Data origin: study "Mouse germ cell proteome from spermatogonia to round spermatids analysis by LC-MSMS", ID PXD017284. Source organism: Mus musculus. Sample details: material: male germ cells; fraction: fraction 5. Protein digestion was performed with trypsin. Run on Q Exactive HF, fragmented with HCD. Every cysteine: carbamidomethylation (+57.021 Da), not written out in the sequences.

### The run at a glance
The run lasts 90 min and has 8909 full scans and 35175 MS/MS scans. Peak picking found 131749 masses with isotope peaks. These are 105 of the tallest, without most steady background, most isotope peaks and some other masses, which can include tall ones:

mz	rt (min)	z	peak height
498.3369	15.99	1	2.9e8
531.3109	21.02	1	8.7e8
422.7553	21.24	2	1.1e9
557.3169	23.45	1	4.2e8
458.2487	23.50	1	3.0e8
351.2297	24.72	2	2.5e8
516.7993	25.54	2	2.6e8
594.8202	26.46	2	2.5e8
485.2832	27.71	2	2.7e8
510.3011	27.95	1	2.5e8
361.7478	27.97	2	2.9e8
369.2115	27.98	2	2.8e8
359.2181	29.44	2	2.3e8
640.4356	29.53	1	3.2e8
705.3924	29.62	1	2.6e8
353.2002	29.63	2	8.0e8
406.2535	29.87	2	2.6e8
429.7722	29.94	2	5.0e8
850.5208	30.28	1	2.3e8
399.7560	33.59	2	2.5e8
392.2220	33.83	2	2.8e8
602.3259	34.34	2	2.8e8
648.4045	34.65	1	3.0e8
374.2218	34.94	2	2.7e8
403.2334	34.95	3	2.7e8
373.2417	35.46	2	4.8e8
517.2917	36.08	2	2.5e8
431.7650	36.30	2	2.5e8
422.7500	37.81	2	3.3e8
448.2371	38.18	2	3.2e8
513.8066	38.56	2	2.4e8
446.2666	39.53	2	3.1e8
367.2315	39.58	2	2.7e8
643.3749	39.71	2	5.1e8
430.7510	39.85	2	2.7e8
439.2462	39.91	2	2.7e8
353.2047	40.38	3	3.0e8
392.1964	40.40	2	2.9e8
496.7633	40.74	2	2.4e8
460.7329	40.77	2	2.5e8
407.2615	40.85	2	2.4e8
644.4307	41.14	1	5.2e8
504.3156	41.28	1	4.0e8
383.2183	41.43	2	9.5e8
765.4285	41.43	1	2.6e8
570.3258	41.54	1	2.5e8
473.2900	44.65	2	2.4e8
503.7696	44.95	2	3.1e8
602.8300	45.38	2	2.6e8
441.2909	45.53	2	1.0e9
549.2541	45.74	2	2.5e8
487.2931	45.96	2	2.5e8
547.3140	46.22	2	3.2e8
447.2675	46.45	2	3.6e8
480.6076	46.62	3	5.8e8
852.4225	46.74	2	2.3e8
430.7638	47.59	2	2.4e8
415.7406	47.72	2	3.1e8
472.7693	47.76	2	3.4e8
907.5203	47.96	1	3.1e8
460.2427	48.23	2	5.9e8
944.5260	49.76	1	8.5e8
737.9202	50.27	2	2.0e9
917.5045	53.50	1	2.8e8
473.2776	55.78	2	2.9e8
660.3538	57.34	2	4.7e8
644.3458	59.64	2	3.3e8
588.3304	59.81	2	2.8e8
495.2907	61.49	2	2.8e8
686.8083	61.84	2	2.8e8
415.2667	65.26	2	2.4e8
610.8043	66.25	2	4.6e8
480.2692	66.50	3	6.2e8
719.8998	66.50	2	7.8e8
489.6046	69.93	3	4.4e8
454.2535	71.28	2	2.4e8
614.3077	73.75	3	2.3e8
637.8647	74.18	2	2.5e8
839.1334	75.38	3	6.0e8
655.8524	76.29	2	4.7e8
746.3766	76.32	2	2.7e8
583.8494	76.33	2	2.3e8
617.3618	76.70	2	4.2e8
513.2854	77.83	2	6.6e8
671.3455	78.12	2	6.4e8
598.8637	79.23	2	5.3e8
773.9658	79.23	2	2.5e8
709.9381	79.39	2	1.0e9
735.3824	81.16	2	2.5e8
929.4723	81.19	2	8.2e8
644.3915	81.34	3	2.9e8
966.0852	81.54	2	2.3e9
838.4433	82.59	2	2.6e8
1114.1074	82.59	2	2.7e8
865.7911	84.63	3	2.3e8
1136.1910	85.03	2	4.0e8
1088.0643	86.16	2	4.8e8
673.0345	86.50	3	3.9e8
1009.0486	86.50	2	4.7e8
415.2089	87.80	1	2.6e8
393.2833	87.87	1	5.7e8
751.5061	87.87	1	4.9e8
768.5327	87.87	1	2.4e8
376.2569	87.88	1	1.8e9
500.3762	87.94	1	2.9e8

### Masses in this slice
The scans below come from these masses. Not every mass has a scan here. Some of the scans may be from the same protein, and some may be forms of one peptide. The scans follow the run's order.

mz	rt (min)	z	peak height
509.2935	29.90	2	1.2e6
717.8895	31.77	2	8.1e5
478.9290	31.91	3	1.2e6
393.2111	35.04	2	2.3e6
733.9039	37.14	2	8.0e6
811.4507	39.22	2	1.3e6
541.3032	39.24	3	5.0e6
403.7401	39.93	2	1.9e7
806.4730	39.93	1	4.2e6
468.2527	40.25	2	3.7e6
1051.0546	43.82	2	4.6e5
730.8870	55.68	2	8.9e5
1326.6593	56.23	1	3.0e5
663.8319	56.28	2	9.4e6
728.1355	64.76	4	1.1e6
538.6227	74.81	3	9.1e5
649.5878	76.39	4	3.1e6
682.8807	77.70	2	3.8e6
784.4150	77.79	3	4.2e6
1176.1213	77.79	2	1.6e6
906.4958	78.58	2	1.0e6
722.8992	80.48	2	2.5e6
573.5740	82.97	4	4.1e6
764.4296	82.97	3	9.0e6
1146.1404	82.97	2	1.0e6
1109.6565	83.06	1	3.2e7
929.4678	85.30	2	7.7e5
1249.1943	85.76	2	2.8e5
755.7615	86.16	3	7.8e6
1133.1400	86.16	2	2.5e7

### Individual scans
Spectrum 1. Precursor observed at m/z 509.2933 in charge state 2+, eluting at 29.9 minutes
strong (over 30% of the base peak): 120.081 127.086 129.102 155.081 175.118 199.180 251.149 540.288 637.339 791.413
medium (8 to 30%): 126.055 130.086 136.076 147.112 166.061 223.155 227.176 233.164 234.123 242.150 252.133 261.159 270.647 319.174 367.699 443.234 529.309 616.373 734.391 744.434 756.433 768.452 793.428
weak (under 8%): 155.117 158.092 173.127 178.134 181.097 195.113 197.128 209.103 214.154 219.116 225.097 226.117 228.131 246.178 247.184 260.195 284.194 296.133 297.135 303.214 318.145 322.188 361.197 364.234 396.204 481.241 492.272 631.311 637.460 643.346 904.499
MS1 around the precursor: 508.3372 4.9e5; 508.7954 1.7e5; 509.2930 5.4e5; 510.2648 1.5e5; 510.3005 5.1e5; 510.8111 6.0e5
What each peak is: internal-GP-28 127.086 | internal-GP 155.081 | y1-17 158.092 | y1 175.118 | internal-PP 195.113 | a2 199.180 | b2 227.176 | internal-GPP 252.133 | y6^2+ 270.647 | b3 284.194 | y7^2+ 319.174 | y8^2+ 367.699 | y5 443.234 | y6 540.288 | y7 637.339 | y8 734.391 | y9 791.413 | y10 904.499
Rank 1: LLGPPPPGGGR [99%]
Protein: Pre-B-cell leukemia transcription factor 2 (Pbx2, O35984)

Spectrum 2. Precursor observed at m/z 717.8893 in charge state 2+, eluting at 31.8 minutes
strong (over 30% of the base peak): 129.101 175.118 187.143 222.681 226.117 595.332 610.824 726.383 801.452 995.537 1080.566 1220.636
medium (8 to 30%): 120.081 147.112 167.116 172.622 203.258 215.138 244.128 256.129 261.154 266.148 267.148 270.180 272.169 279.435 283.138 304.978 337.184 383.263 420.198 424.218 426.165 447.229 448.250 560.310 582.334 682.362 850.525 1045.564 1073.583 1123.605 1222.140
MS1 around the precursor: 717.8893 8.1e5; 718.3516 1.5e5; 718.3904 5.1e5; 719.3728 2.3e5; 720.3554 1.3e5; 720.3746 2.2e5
What each peak is: y1 175.118 | a2 187.143 | b2 215.138 | internal-PQG 283.138 | internal-PQGH 420.198 | y4 447.229 | y5 560.310 | y11^2+ 610.824 | y7 801.452 | y9 995.537 | y10 1123.605 | y11 1220.636
Rank 1: TLPQGHQLLSQGR [99%]
Protein: Guanine nucleotide-binding protein subunit beta-like protein 1 (Gnb1l, Q9EQ15)

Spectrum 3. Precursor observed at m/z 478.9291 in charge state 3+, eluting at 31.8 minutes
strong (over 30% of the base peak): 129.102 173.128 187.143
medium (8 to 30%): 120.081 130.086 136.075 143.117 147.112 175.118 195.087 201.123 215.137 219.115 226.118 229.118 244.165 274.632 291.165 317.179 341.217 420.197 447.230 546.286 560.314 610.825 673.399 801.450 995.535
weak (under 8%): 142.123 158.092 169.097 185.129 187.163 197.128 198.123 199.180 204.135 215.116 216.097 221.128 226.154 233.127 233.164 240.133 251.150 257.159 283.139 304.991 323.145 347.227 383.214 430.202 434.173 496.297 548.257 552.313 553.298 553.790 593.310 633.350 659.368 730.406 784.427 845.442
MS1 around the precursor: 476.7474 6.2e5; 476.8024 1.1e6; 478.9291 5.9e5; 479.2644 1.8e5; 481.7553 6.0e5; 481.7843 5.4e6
Same neutral mass as scan 2, at another charge and at about the same time. The peaks in common include scan 2's b2, y1, y4, y5, y7, y9 and y11^2+.
What each peak is: y1-17 158.092 | y1 175.118 | a2 187.143 | b2-18 197.128 | y2-17 215.116 | b2 215.137 | internal-PQG 283.139 | internal-QGH 323.145 | internal-PQGH 420.197 | y4-17 430.202 | y4 447.230 | internal-PQGHQ 548.257 | y10-18^2+ 553.298 | y10-17^2+ 553.790 | y5 560.314 | y11^2+ 610.825 | y6 673.399 | y7-17 784.427 | y7 801.450 | y9 995.535
Rank 1: TLPQGHQLLSQGR [99%]
Protein: Guanine nucleotide-binding protein subunit beta-like protein 1 (Gnb1l, Q9EQ15)

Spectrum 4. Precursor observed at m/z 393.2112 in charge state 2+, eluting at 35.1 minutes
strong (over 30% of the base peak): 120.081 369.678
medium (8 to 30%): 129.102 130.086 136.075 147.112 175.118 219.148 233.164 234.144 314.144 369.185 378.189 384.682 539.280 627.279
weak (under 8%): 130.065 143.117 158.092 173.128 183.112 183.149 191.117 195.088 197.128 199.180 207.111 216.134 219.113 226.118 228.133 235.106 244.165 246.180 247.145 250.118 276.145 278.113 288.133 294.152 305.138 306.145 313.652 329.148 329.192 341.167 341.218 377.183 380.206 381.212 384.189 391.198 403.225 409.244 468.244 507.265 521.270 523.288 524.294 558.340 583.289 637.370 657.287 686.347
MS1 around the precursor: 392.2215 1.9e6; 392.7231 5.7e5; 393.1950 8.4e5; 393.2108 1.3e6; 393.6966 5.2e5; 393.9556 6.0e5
What each peak is: Imm-F 120.081 | y1-18 129.102 | y1-17 130.086 | y1 147.112 | internal-FA-28 191.117 | internal-SF-28 207.111 | y2-18 216.134 | internal-FA 219.113 | a2 219.148 | y2 234.144 | internal-SF 235.106 | b2 247.145 | internal-FAS-18 288.133 | internal-FAS 306.145 | y3 381.212 | y4 468.244 | y5-18 521.270 | y5 539.280 | y6 686.347
Rank 1: VFASFSK [99%]
Protein: Centromere protein O (Cenpo, Q8K015)

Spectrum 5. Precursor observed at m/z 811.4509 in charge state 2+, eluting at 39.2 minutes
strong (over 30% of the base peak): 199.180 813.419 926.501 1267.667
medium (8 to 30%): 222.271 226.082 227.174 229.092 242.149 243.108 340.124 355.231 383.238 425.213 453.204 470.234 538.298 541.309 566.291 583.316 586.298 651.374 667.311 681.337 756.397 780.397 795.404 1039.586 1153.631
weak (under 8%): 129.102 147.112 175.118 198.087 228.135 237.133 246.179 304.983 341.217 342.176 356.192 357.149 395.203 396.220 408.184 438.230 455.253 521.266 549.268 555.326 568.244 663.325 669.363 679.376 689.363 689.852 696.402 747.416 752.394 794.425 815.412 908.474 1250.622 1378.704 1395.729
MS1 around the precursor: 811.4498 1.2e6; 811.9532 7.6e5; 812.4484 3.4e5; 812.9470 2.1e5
What each peak is: y1-18 129.102 | y1 147.112 | a2 199.180 | b2 227.174 | internal-NL 228.135 | internal-NN 229.092 | internal-HV 237.133 | internal-LQ 242.149 | internal-QN 243.108 | y2 246.179 | internal-NLL 341.217 | internal-NNL 342.176 | b3 355.231 | internal-LQN 356.192 | internal-QNN 357.149 | y3 383.238 | internal-GTHV 395.203 | internal-LQNN 470.234 | y5 541.309 | a5 555.326 | b5-17 566.291 | b5 583.316 | y6 669.363 | b6-17 679.376 | y13-18^2+ 689.363 | y13-17^2+ 689.852 | b6 696.402 | y7 756.397 | y8-18 795.404 | y8 813.419 | y9 926.501 | y10 1039.586 | y11 1153.631 | y12 1267.667 | y13-17 1378.704 | y13 1395.729
Rank 1: ILQNNLLGSQGTHVK [99%]
Protein: DNA-directed RNA polymerase I subunit RPA1 (Polr1a, O35134)

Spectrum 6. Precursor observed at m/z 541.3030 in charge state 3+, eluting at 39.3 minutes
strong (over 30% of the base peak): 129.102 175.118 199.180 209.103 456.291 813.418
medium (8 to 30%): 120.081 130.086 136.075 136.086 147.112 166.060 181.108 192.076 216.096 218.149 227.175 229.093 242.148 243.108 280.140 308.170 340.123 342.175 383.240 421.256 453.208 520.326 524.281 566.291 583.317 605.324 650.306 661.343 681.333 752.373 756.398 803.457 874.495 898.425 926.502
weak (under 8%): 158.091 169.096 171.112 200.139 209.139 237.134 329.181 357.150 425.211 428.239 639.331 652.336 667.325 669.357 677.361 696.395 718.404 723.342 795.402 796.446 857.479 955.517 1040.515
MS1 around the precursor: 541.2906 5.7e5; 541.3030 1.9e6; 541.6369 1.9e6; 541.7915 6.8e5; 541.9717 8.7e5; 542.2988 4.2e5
Same neutral mass as scan 5, at another charge and at about the same time. Shared peaks include that scan's b5, b6, y1, y3, y6, y7, y8 and y9.
What each peak is: y1-18 129.102 | y1-17 130.086 | y1 147.112 | a2 199.180 | b2 227.175 | internal-NNL 342.175 | internal-QNN 357.150 | y3 383.240 | y5-17 524.281 | b5-17 566.291 | b5 583.317 | y6-17 652.336 | y6 669.357 | b6 696.395 | y7 756.398 | y8-18 795.402 | y8 813.418 | y9 926.502
Rank 1: ILQNNLLGSQGTHVK [99%]
Protein: DNA-directed RNA polymerase I subunit RPA1 (Polr1a, O35134)

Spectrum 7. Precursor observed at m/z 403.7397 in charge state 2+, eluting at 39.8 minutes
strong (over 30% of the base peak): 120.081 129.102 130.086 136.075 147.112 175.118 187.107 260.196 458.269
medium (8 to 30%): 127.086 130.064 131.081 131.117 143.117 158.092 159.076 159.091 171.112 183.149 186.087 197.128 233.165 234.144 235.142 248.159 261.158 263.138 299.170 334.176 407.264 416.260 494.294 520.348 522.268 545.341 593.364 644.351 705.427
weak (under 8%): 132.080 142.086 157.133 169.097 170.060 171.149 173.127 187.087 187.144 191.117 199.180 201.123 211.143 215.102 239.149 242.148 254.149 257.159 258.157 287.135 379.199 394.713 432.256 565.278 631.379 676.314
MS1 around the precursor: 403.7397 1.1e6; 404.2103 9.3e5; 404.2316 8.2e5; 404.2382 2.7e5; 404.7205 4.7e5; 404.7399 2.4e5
What each peak is: Imm-F 120.081 | y1-18 129.102 | y1-17 130.086 | a2 131.081 | y1 147.112 | b2 159.076 | y2 260.196 | b3 287.135 | internal-GQL 299.170 | y3 407.264 | y4 520.348 | y5-17 631.379 | y6 705.427
Rank 1: TGQLFLK [99%]
Protein: Pre-mRNA-processing-splicing factor 8 (Prpf8, Q99PV0)

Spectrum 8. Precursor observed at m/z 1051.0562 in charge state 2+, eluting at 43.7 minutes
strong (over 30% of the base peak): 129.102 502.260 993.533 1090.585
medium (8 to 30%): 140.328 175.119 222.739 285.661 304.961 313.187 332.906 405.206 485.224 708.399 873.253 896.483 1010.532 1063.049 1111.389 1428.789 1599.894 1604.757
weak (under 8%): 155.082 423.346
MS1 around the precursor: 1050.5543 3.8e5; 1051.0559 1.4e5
What each peak is: y1-18 129.102 | internal-GP 155.082 | internal-PSK 313.187 | y4 405.206 | y5 502.260 | y9 896.483 | y10 993.533 | b10 1010.532 | y11 1090.585 | y14 1428.789
Rank 1: SSQGPSKPQLPPPPSIPSGNK via the M+1 peak [90%]
Protein: YLP motif-containing protein 1 (Ylpm1, D3YWX2)

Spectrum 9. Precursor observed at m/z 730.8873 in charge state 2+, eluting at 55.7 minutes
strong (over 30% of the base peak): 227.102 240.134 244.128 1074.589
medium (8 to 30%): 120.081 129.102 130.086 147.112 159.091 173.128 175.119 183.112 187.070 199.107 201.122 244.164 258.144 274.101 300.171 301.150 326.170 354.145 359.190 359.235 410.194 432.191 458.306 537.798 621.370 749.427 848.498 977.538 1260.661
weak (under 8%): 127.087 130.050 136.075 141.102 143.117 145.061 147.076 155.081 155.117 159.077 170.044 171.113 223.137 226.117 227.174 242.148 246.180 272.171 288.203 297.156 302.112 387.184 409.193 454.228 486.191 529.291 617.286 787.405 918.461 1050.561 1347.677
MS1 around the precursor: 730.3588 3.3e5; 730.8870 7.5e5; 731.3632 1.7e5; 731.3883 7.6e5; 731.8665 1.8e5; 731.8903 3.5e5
What each peak is: Imm-Y 136.075 | internal-VA-28 143.117 | internal-SG 145.061 | internal-GE-28 159.077 | internal-VA 171.113 | a2 173.128 | y1 175.119 | b2-18 183.112 | internal-GE 187.070 | internal-EP-28 199.107 | b2 201.122 | internal-EP 227.102 | b3-18 240.134 | b3 258.144 | internal-SGE 274.101 | y2 288.203 | internal-PEV 326.170 | a4 359.190 | y3 359.235 | b4 387.184 | internal-PEVQ 454.228 | y4 458.306 | y9-17^2+ 529.291 | y9^2+ 537.798 | internal-PEVQY 617.286 | y5 621.370 | y6 749.427 | y7 848.498 | y8 977.538 | y9 1074.589 | y11 1260.661 | y12 1347.677
Rank 1: LSGEPEVQYVALR [99%]
Protein: AP-2 complex subunit beta (Ap2b1, Q9DBG3)

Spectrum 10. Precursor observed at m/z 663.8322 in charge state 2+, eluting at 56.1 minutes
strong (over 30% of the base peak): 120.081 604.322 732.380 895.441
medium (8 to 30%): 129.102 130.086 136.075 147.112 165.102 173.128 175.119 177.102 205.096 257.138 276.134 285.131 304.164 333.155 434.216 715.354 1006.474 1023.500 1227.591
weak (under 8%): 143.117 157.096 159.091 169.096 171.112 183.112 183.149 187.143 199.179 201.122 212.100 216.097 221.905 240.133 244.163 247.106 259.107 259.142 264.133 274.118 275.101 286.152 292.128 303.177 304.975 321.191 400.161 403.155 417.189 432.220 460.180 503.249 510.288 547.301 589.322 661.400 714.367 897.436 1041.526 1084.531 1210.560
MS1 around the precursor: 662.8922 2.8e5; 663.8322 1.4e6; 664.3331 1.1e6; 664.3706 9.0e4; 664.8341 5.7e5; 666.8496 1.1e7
What each peak is: Imm-F 120.081 | a2 129.102 | Imm-Y 136.075 | internal-GI-28 143.117 | b2 157.096 | internal-GI 171.112 | y1 175.119 | internal-GF-28 177.102 | internal-GF 205.096 | internal-QY-28 264.133 | internal-FQ 276.134 | b3-18 286.152 | internal-QY 292.128 | y2 303.177 | b3 304.164 | internal-GFQ 333.155 | y3-17 417.189 | b4 432.220 | y3 434.216 | y4 547.301 | y5 604.322 | y6-17 715.354 | y6 732.380 | y7 895.441 | b9-18 1006.474 | y8 1023.500 | y10-17 1210.560 | y10 1227.591
Rank 1: VGFQYQGIMQR [99%]
Protein: YLP motif-containing protein 1 (Ylpm1, D3YWX2)

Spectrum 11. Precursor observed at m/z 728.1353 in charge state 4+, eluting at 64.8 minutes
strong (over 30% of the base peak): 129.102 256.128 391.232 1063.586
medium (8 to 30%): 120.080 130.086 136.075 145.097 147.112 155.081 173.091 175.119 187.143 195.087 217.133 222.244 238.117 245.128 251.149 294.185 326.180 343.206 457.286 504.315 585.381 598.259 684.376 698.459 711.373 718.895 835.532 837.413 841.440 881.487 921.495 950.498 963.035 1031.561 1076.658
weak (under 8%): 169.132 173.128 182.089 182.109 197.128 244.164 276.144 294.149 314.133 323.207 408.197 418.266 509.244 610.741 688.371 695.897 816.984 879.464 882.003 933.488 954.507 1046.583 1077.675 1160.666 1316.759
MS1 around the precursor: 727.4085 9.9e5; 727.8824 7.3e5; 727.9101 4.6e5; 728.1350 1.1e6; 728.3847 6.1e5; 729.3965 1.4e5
What each peak is: Imm-F 120.080 | Imm-Y 136.075 | a2 145.097 | b2-18 155.081 | b2 173.091 | y1 175.119 | b3-18 256.128 | internal-PTD 314.133 | y3-17 343.206 | y7^2+ 418.266 | y4 457.286 | y5 585.381 | internal-PTDFH 598.259 | y6 698.459 | y14^2+ 816.984 | y7 835.532 | y21^3+ 841.440 | y15^2+ 881.487 | y16-17^2+ 954.507 | y16^2+ 963.035 | y17^2+ 1031.561 | y9 1076.658
Rank 1: ATTLPTDFHYETDNLIQLHLKPGKR via the M+1 peak [99%]
Protein: Condensin complex subunit 2 (Ncaph, Q8C156)

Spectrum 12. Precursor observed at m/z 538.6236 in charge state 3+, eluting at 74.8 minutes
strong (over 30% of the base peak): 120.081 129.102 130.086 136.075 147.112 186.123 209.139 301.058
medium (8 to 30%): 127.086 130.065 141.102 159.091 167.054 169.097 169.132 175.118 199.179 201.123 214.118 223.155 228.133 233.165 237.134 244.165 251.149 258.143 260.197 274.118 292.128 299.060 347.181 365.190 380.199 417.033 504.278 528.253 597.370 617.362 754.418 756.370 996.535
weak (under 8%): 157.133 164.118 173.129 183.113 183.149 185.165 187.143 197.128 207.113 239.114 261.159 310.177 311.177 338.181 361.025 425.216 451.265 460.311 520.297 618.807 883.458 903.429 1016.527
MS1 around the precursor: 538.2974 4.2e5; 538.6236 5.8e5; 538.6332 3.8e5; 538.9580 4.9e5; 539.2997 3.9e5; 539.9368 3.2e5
What each peak is: Imm-F 120.081 | y1-18 129.102 | y1-17 130.086 | y1 147.112 | a2 186.123 | b2 214.118 | y2-17 258.143 | internal-GSF-18 274.118 | internal-GSF 292.128 | y4 504.278 | y5 617.362 | y6 754.418 | y7 883.458 | y8 996.535
Rank 1: NVGSFLLEHLTQQK [99%]
Protein: 5-phosphohydroxy-L-lysine phospho-lyase (Phykpl, Q8R1K4)

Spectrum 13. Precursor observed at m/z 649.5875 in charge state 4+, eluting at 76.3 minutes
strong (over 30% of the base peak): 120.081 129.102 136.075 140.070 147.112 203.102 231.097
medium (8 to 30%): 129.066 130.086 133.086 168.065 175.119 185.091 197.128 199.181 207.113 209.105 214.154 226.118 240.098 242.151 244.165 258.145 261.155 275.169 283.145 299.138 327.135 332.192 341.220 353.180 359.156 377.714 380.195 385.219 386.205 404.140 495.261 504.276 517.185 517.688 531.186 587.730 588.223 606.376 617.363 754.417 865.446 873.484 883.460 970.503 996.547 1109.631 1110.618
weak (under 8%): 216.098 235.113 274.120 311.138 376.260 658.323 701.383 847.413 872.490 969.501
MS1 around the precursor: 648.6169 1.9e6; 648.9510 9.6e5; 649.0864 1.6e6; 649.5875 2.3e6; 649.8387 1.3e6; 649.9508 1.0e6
What each peak is: Imm-F 120.081 | y1-18 129.102 | y1-17 130.086 | y1 147.112 | a2 203.102 | internal-QL-28 214.154 | internal-TN 216.098 | b2 231.097 | internal-QL 242.151 | y2-17 258.145 | y2 275.169 | b3 359.156 | y6^2+ 377.714 | internal-LEH 380.195 | y3-18 385.219 | y3-17 386.205 | y4 504.276 | y5 617.363 | y6 754.417 | y7-18 865.446 | y7 883.460 | y8 996.547 | y9 1109.631
Rank 1: TEQLQAHATNVGSFLLEHLTQQK via the M+2 peak [90%]
Protein: 5-phosphohydroxy-L-lysine phospho-lyase (Phykpl, Q8R1K4)

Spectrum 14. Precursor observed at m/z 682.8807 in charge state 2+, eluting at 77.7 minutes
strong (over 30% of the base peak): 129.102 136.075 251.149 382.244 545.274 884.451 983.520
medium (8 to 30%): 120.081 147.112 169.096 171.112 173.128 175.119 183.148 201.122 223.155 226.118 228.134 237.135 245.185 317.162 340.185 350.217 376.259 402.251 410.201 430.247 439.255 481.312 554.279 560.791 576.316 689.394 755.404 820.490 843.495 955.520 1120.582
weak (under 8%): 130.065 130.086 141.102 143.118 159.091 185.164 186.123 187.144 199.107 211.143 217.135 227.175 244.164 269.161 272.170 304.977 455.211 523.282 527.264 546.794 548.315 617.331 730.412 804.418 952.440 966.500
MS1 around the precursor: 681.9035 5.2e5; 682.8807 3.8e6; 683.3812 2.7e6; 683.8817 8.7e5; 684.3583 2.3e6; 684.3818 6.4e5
What each peak is: b2-17 169.096 | internal-PL-28 183.148 | b2 186.123 | internal-PL 211.143 | internal-HL-28 223.155 | y2-18 227.175 | internal-VH 237.135 | y2 245.185 | internal-HL 251.149 | b3 317.162 | internal-PLE 340.185 | internal-VHL 350.217 | y3 382.244 | a4 402.251 | b4 430.247 | internal-LDPL 439.255 | internal-DPLE 455.211 | y4 481.312 | b5-18 527.264 | b5 545.274 | b10^2+ 560.791 | internal-PLEVH 576.316 | b11^2+ 617.331 | internal-PLEVHL 689.394 | b7 755.404 | y7 820.490 | b8 884.451 | a9 955.520 | b9-17 966.500 | b9 983.520 | b10 1120.582
Rank 1: KGMLDPLEVHLL [99%]
Protein: Pre-mRNA-processing-splicing factor 8 (Prpf8, Q99PV0)

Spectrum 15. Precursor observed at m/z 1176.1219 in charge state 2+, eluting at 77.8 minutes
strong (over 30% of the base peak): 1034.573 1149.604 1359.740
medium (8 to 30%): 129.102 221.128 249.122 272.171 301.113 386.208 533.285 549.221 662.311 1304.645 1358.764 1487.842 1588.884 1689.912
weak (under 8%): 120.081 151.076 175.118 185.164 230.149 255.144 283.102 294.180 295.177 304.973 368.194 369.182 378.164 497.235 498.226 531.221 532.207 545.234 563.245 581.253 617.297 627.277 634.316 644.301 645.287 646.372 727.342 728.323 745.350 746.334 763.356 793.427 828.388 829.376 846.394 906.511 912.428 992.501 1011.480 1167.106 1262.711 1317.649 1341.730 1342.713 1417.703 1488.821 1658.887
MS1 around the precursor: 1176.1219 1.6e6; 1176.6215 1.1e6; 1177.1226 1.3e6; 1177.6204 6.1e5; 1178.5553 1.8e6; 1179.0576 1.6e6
What each peak is: Imm-F 120.081 | y1 175.118 | a2 221.128 | internal-TK 230.149 | b2 249.122 | y2-17 255.144 | y2 272.171 | internal-EGN-18 283.102 | internal-EGN 301.113 | y3-17 369.182 | b3 378.164 | y3 386.208 | b5-18 531.221 | b5-17 532.207 | y4 533.285 | b5 549.221 | a6 634.316 | b6-18 644.301 | b6-17 645.287 | y5 646.372 | b6 662.311 | b7-18 745.350 | b7-17 746.334 | b7 763.356 | y6 793.427 | b8-18 846.394 | y7 906.511 | b9 992.501 | y9 1034.573 | y10 1149.604 | prec-18^2+ 1167.106 | y11 1262.711 | b12 1317.649 | y12-17 1342.713 | y12 1359.740 | y13 1487.842 | y14 1588.884 | y15 1689.912
Rank 1: TFEGNLTTKPIN[Deamidated]GAIFIFNPR [99%]
Protein: Pre-mRNA-processing-splicing factor 8 (Prpf8, Q99PV0)

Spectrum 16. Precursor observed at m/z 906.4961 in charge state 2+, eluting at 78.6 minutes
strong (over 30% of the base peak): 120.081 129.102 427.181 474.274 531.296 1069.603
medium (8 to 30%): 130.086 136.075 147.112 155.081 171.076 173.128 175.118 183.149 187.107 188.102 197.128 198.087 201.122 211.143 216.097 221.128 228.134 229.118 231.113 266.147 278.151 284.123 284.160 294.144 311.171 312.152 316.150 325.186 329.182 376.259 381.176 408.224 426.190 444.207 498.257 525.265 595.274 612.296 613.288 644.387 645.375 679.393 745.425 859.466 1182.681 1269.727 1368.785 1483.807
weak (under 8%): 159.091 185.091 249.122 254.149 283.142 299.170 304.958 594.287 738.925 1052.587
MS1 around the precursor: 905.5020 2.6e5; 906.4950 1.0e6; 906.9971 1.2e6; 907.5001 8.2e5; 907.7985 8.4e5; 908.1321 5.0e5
What each peak is: y1-18 129.102 | y1-17 130.086 | y1 147.112 | internal-GP 155.081 | internal-SI-28 173.128 | internal-LP-28 183.149 | internal-VS 187.107 | a2 188.102 | internal-PV 197.128 | b2-18 198.087 | internal-SI 201.122 | internal-LP 211.143 | b2 216.097 | internal-LN 228.134 | internal-ID 229.118 | internal-VM 231.113 | internal-GPV 254.149 | y2 278.151 | b3-18 311.171 | b3-17 312.152 | internal-SID 316.150 | internal-PLN 325.186 | b3 329.182 | b4-18 426.190 | b4-17 427.181 | b4 444.207 | y4 474.274 | b5-18 525.265 | y5 531.296 | b6-18 612.296 | b6-17 613.288 | y6 644.387 | y7 745.425 | y8 859.466 | y10-17 1052.587 | y10 1069.603 | y11 1182.681 | y12 1269.727 | y13 1368.785 | y14 1483.807
Rank 1: QSIDVSLPLNTLGPVMK [99%]
Protein: AP-2 complex subunit beta (Ap2b1, Q9DBG3)

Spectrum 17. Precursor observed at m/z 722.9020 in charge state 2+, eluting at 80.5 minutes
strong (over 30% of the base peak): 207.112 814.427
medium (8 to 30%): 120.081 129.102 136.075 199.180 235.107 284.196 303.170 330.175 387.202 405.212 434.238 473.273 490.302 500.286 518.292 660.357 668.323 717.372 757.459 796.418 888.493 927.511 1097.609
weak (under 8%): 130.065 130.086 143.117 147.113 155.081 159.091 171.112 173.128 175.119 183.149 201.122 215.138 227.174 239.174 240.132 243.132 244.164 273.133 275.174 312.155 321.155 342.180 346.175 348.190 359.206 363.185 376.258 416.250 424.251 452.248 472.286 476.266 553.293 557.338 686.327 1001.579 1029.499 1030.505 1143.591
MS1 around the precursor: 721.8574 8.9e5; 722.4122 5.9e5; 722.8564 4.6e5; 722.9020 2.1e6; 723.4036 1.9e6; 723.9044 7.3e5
What each peak is: Imm-F 120.081 | y1-18 129.102 | y1-17 130.086 | internal-LG-28 143.117 | y1 147.113 | internal-PG 155.081 | internal-LG 171.112 | internal-SL-28 173.128 | internal-LL-28 199.180 | internal-SL 201.122 | a2 207.112 | internal-LT 215.138 | internal-LL 227.174 | b2 235.107 | internal-LGL 284.196 | b3-18 330.175 | b3 348.190 | y3 363.185 | b4-18 387.202 | b4 405.212 | internal-PGPSL 452.248 | y4 476.266 | a5 490.302 | b5-18 500.286 | b5 518.292 | internal-PGPSLT 553.293 | y6 660.357 | y7 717.372 | y8-18 796.418 | y8 814.427 | y9 927.511 | y11 1097.609
Rank 1: SFLGLLPGPSLTDK [99%]
Protein: DNA-directed RNA polymerase I subunit RPA1 (Polr1a, O35134)

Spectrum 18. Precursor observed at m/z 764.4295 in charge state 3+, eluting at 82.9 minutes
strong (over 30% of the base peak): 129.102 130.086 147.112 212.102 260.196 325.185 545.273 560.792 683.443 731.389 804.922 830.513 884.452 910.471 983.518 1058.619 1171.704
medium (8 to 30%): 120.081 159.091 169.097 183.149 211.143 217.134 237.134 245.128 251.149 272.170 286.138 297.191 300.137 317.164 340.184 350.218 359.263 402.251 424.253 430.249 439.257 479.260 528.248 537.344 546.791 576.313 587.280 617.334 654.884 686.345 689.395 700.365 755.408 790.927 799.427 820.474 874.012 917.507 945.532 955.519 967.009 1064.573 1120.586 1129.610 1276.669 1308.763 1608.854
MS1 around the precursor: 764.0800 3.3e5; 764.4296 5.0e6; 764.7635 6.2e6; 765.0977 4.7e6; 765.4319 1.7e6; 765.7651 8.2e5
Compared with scan 14, this peptide measures about 926.52 Da heavier. Shared peaks include scan 14's b4, b5, b7, b8, b9, b10, b10^2+ and b11^2+. Shifted by that mass: that scan's y2 to 1171.704 (y10 here), y3 to 1308.763 (y11 here).
What each peak is: Imm-F 120.081 | y1-18 129.102 | y1-17 130.086 | y1 147.112 | b2-17 169.097 | internal-PL-28 183.149 | internal-PL 211.143 | internal-PN 212.102 | internal-FP-28 217.134 | internal-VH 237.134 | internal-FP 245.128 | internal-HL 251.149 | y2 260.196 | b3-17 300.137 | b3 317.164 | internal-PNI 325.185 | internal-PLE 340.184 | internal-VHL 350.218 | y3 359.263 | a4 402.251 | internal-PNIV 424.253 | b4 430.249 | internal-LDPL 439.257 | internal-LEVH 479.260 | b5-17 528.248 | b5 545.273 | b10^2+ 560.792 | internal-PLEVH 576.313 | b11^2+ 617.334 | y11^2+ 654.884 | y6 683.443 | internal-PLEVHL 689.395 | b13^2+ 731.389 | b7 755.408 | b14^2+ 804.922 | y7 830.513 | y15^2+ 874.012 | b8 884.452 | b16^2+ 910.471 | y8 945.532 | a9 955.519 | b17^2+ 967.009 | b9 983.518 | y9 1058.619 | b19-17^2+ 1064.573 | b10 1120.586 | y10 1171.704 | y11 1308.763 | b14 1608.854
Rank 1: KGMLDPLEVHLLDFPNIVIK [99%]
Protein: Pre-mRNA-processing-splicing factor 8 (Prpf8, Q99PV0)

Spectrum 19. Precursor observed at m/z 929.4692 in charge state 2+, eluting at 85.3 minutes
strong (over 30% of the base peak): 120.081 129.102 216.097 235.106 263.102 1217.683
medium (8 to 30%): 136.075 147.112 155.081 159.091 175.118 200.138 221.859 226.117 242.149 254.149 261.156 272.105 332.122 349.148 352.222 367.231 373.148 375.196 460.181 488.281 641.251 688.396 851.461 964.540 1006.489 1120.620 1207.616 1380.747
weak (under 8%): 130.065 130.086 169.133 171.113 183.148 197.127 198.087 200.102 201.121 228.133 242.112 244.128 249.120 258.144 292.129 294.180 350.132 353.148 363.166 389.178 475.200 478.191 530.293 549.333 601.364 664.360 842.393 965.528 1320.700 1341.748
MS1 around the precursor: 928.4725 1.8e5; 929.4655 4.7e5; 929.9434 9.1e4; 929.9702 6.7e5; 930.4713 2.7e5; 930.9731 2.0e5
What each peak is: Imm-F 120.081 | y1-18 129.102 | y1-17 130.086 | Imm-Y 136.075 | y1 147.112 | internal-PG 155.081 | internal-LG 171.113 | internal-SQ-18 198.087 | internal-SL 201.121 | internal-SQ 216.097 | internal-LGG 228.133 | a2 235.106 | y2-17 244.128 | internal-PGV 254.149 | y2 261.156 | b2 263.102 | internal-QY 292.129 | b3-18 332.122 | b3 350.132 | internal-FSQ 363.166 | internal-PGVL 367.231 | y4 375.196 | internal-QYP 389.178 | b4-18 460.181 | b4 478.191 | y5 488.281 | internal-PGVLY 530.293 | y6 601.364 | b5 641.251 | y7 688.396 | y8 851.461 | y9 964.540 | y12 1217.683 | y13 1380.747
Rank 1: DFSQYPGVLYSLLGGNK [99%]
Protein: Cholesterol side-chain cleavage enzyme, mitochondrial (Cyp11a1, Q9QZ82)

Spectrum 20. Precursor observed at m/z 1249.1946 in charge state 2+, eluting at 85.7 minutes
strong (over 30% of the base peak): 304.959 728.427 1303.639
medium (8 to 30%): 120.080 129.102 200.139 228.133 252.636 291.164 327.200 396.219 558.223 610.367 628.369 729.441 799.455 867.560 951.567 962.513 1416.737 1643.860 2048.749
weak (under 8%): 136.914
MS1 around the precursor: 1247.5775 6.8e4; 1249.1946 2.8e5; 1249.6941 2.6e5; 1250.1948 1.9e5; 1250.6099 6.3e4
What each peak is: y1-18 129.102 | a2 200.139 | b2 228.133 | y3 291.164 | b3 327.200 | b4-18 396.219 | b6-18 610.367 | b6 628.369 | y7 728.427 | y8 799.455 | b9-17 951.567 | y9 962.513 | y12 1303.639 | y13 1416.737 | y15 1643.860
Rank 1: QVVSTLLINIIPEDYAPLNLSGK [90%]
Protein: DNA-directed RNA polymerase I subunit RPA1 (Polr1a, O35134)

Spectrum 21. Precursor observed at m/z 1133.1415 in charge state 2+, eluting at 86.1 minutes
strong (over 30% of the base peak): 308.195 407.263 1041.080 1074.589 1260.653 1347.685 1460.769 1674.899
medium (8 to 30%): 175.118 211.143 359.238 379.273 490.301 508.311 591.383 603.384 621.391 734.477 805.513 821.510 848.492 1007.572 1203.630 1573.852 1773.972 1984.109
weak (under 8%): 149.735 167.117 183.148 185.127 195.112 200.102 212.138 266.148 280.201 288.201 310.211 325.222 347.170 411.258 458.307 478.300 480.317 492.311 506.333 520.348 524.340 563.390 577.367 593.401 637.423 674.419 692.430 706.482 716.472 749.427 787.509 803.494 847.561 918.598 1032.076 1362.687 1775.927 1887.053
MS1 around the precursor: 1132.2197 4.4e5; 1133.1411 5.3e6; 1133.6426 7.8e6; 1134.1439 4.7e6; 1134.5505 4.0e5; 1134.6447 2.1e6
Against scan 9, this peptide measures about 804.51 Da heavier. Recurring here: that scan's y2, y3, y4, y6, y7, y9, y11 and y12.
What each peak is: b2-18 167.117 | y1 175.118 | internal-PL-28 183.148 | b2 185.127 | internal-PP 195.112 | internal-PL 211.143 | internal-APP 266.148 | y2 288.201 | internal-PPL 308.195 | internal-PLV 310.211 | y3 359.238 | internal-PPLV 407.263 | internal-PLVT 411.258 | y4 458.307 | b5 492.311 | internal-PPLVT 508.311 | internal-PLVTL 524.340 | a6 563.390 | b6 591.383 | internal-PPLVTL 621.391 | internal-PLVTLL 637.423 | b7-18 674.419 | b7 692.430 | y6 749.427 | b8-18 787.509 | b8 805.513 | y7 848.492 | b9 918.598 | y19-18^2+ 1032.076 | y19^2+ 1041.080 | y9 1074.589 | y10 1203.630 | y11 1260.653 | y12 1347.685 | y13 1460.769 | y14 1573.852 | y15 1674.899 | y16 1773.972 | y17 1887.053 | y18 1984.109
Rank 1: LAPPLVTLLSGEPEVQYVALR [99%]
Protein: AP-2 complex subunit beta (Ap2b1, Q9DBG3)

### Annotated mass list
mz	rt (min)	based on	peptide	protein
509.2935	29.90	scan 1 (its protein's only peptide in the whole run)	LLGPPPPGGGR	Pbx2 (rests on one peptide)
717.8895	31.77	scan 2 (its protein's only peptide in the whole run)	TLPQGHQLLSQGR	Gnb1l (rests on one peptide)
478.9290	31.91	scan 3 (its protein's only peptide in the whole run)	TLPQGHQLLSQGR	Gnb1l (rests on one peptide)
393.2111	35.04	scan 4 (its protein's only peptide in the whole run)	VFASFSK	Cenpo (rests on one peptide)
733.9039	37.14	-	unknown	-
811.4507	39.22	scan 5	ILQNNLLGSQGTHVK	Polr1a
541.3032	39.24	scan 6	ILQNNLLGSQGTHVK	Polr1a
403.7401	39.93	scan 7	TGQLFLK	Prpf8
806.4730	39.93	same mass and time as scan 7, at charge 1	TGQLFLK	Prpf8
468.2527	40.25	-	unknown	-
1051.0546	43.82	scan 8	SSQGPSKPQLPPPPSIPSGNK via the M+1 peak	Ylpm1
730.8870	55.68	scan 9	LSGEPEVQYVALR	Ap2b1
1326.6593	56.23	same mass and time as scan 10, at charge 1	VGFQYQGIMQR	Ylpm1
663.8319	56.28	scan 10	VGFQYQGIMQR	Ylpm1
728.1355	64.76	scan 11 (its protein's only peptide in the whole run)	ATTLPTDFHYETDNLIQLHLKPGKR via the M+1 peak	Ncaph (rests on one peptide)
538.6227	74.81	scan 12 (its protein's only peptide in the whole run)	NVGSFLLEHLTQQK	Phykpl (rests on one peptide)
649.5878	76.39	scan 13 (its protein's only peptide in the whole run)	TEQLQAHATNVGSFLLEHLTQQK via the M+2 peak	Phykpl (rests on one peptide)
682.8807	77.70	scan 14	KGMLDPLEVHLL	Prpf8
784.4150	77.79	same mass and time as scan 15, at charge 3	TFEGNLTTKPIN[Deamidated]GAIFIFNPR	Prpf8
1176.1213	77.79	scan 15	TFEGNLTTKPIN[Deamidated]GAIFIFNPR	Prpf8
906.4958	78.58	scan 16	QSIDVSLPLNTLGPVMK	Ap2b1
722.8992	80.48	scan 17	SFLGLLPGPSLTDK	Polr1a
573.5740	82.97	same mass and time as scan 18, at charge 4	KGMLDPLEVHLLDFPNIVIK	Prpf8
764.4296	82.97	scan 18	KGMLDPLEVHLLDFPNIVIK	Prpf8
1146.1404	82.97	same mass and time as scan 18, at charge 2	KGMLDPLEVHLLDFPNIVIK	Prpf8
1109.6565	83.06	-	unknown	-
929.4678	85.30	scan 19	DFSQYPGVLYSLLGGNK	Cyp11a1
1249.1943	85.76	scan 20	QVVSTLLINIIPEDYAPLNLSGK	Polr1a
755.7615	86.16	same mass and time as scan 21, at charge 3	LAPPLVTLLSGEPEVQYVALR	Ap2b1
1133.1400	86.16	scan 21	LAPPLVTLLSGEPEVQYVALR	Ap2b1

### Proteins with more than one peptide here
- Scans 5, 6, 17 and 20: 3 peptides of DNA-directed RNA polymerase I subunit RPA1 (Polr1a, O35134). These scans cover residues 168-182, 380-393 and 693-715 of its 1717 residues.
- Scans 7, 14, 15 and 18: 4 peptides of Pre-mRNA-processing-splicing factor 8 (Prpf8, Q99PV0). These scans cover residues 1793-1820 and 1866-1885 of its 2335 residues.
- Scans 8 and 10: 2 peptides of YLP motif-containing protein 1 (Ylpm1, D3YWX2). These scans cover residues 235-255 and 409-419 of its 2139 residues.
- Scans 9, 16 and 21: 3 peptides of AP-2 complex subunit beta (Ap2b1, Q9DBG3). These scans cover residues 284-304 and 780-796 of its 937 residues.
- Scans 12 and 13: 2 peptides of 5-phosphohydroxy-L-lysine phospho-lyase (Phykpl, Q8R1K4). These scans cover residues 329-351 of its 467 residues.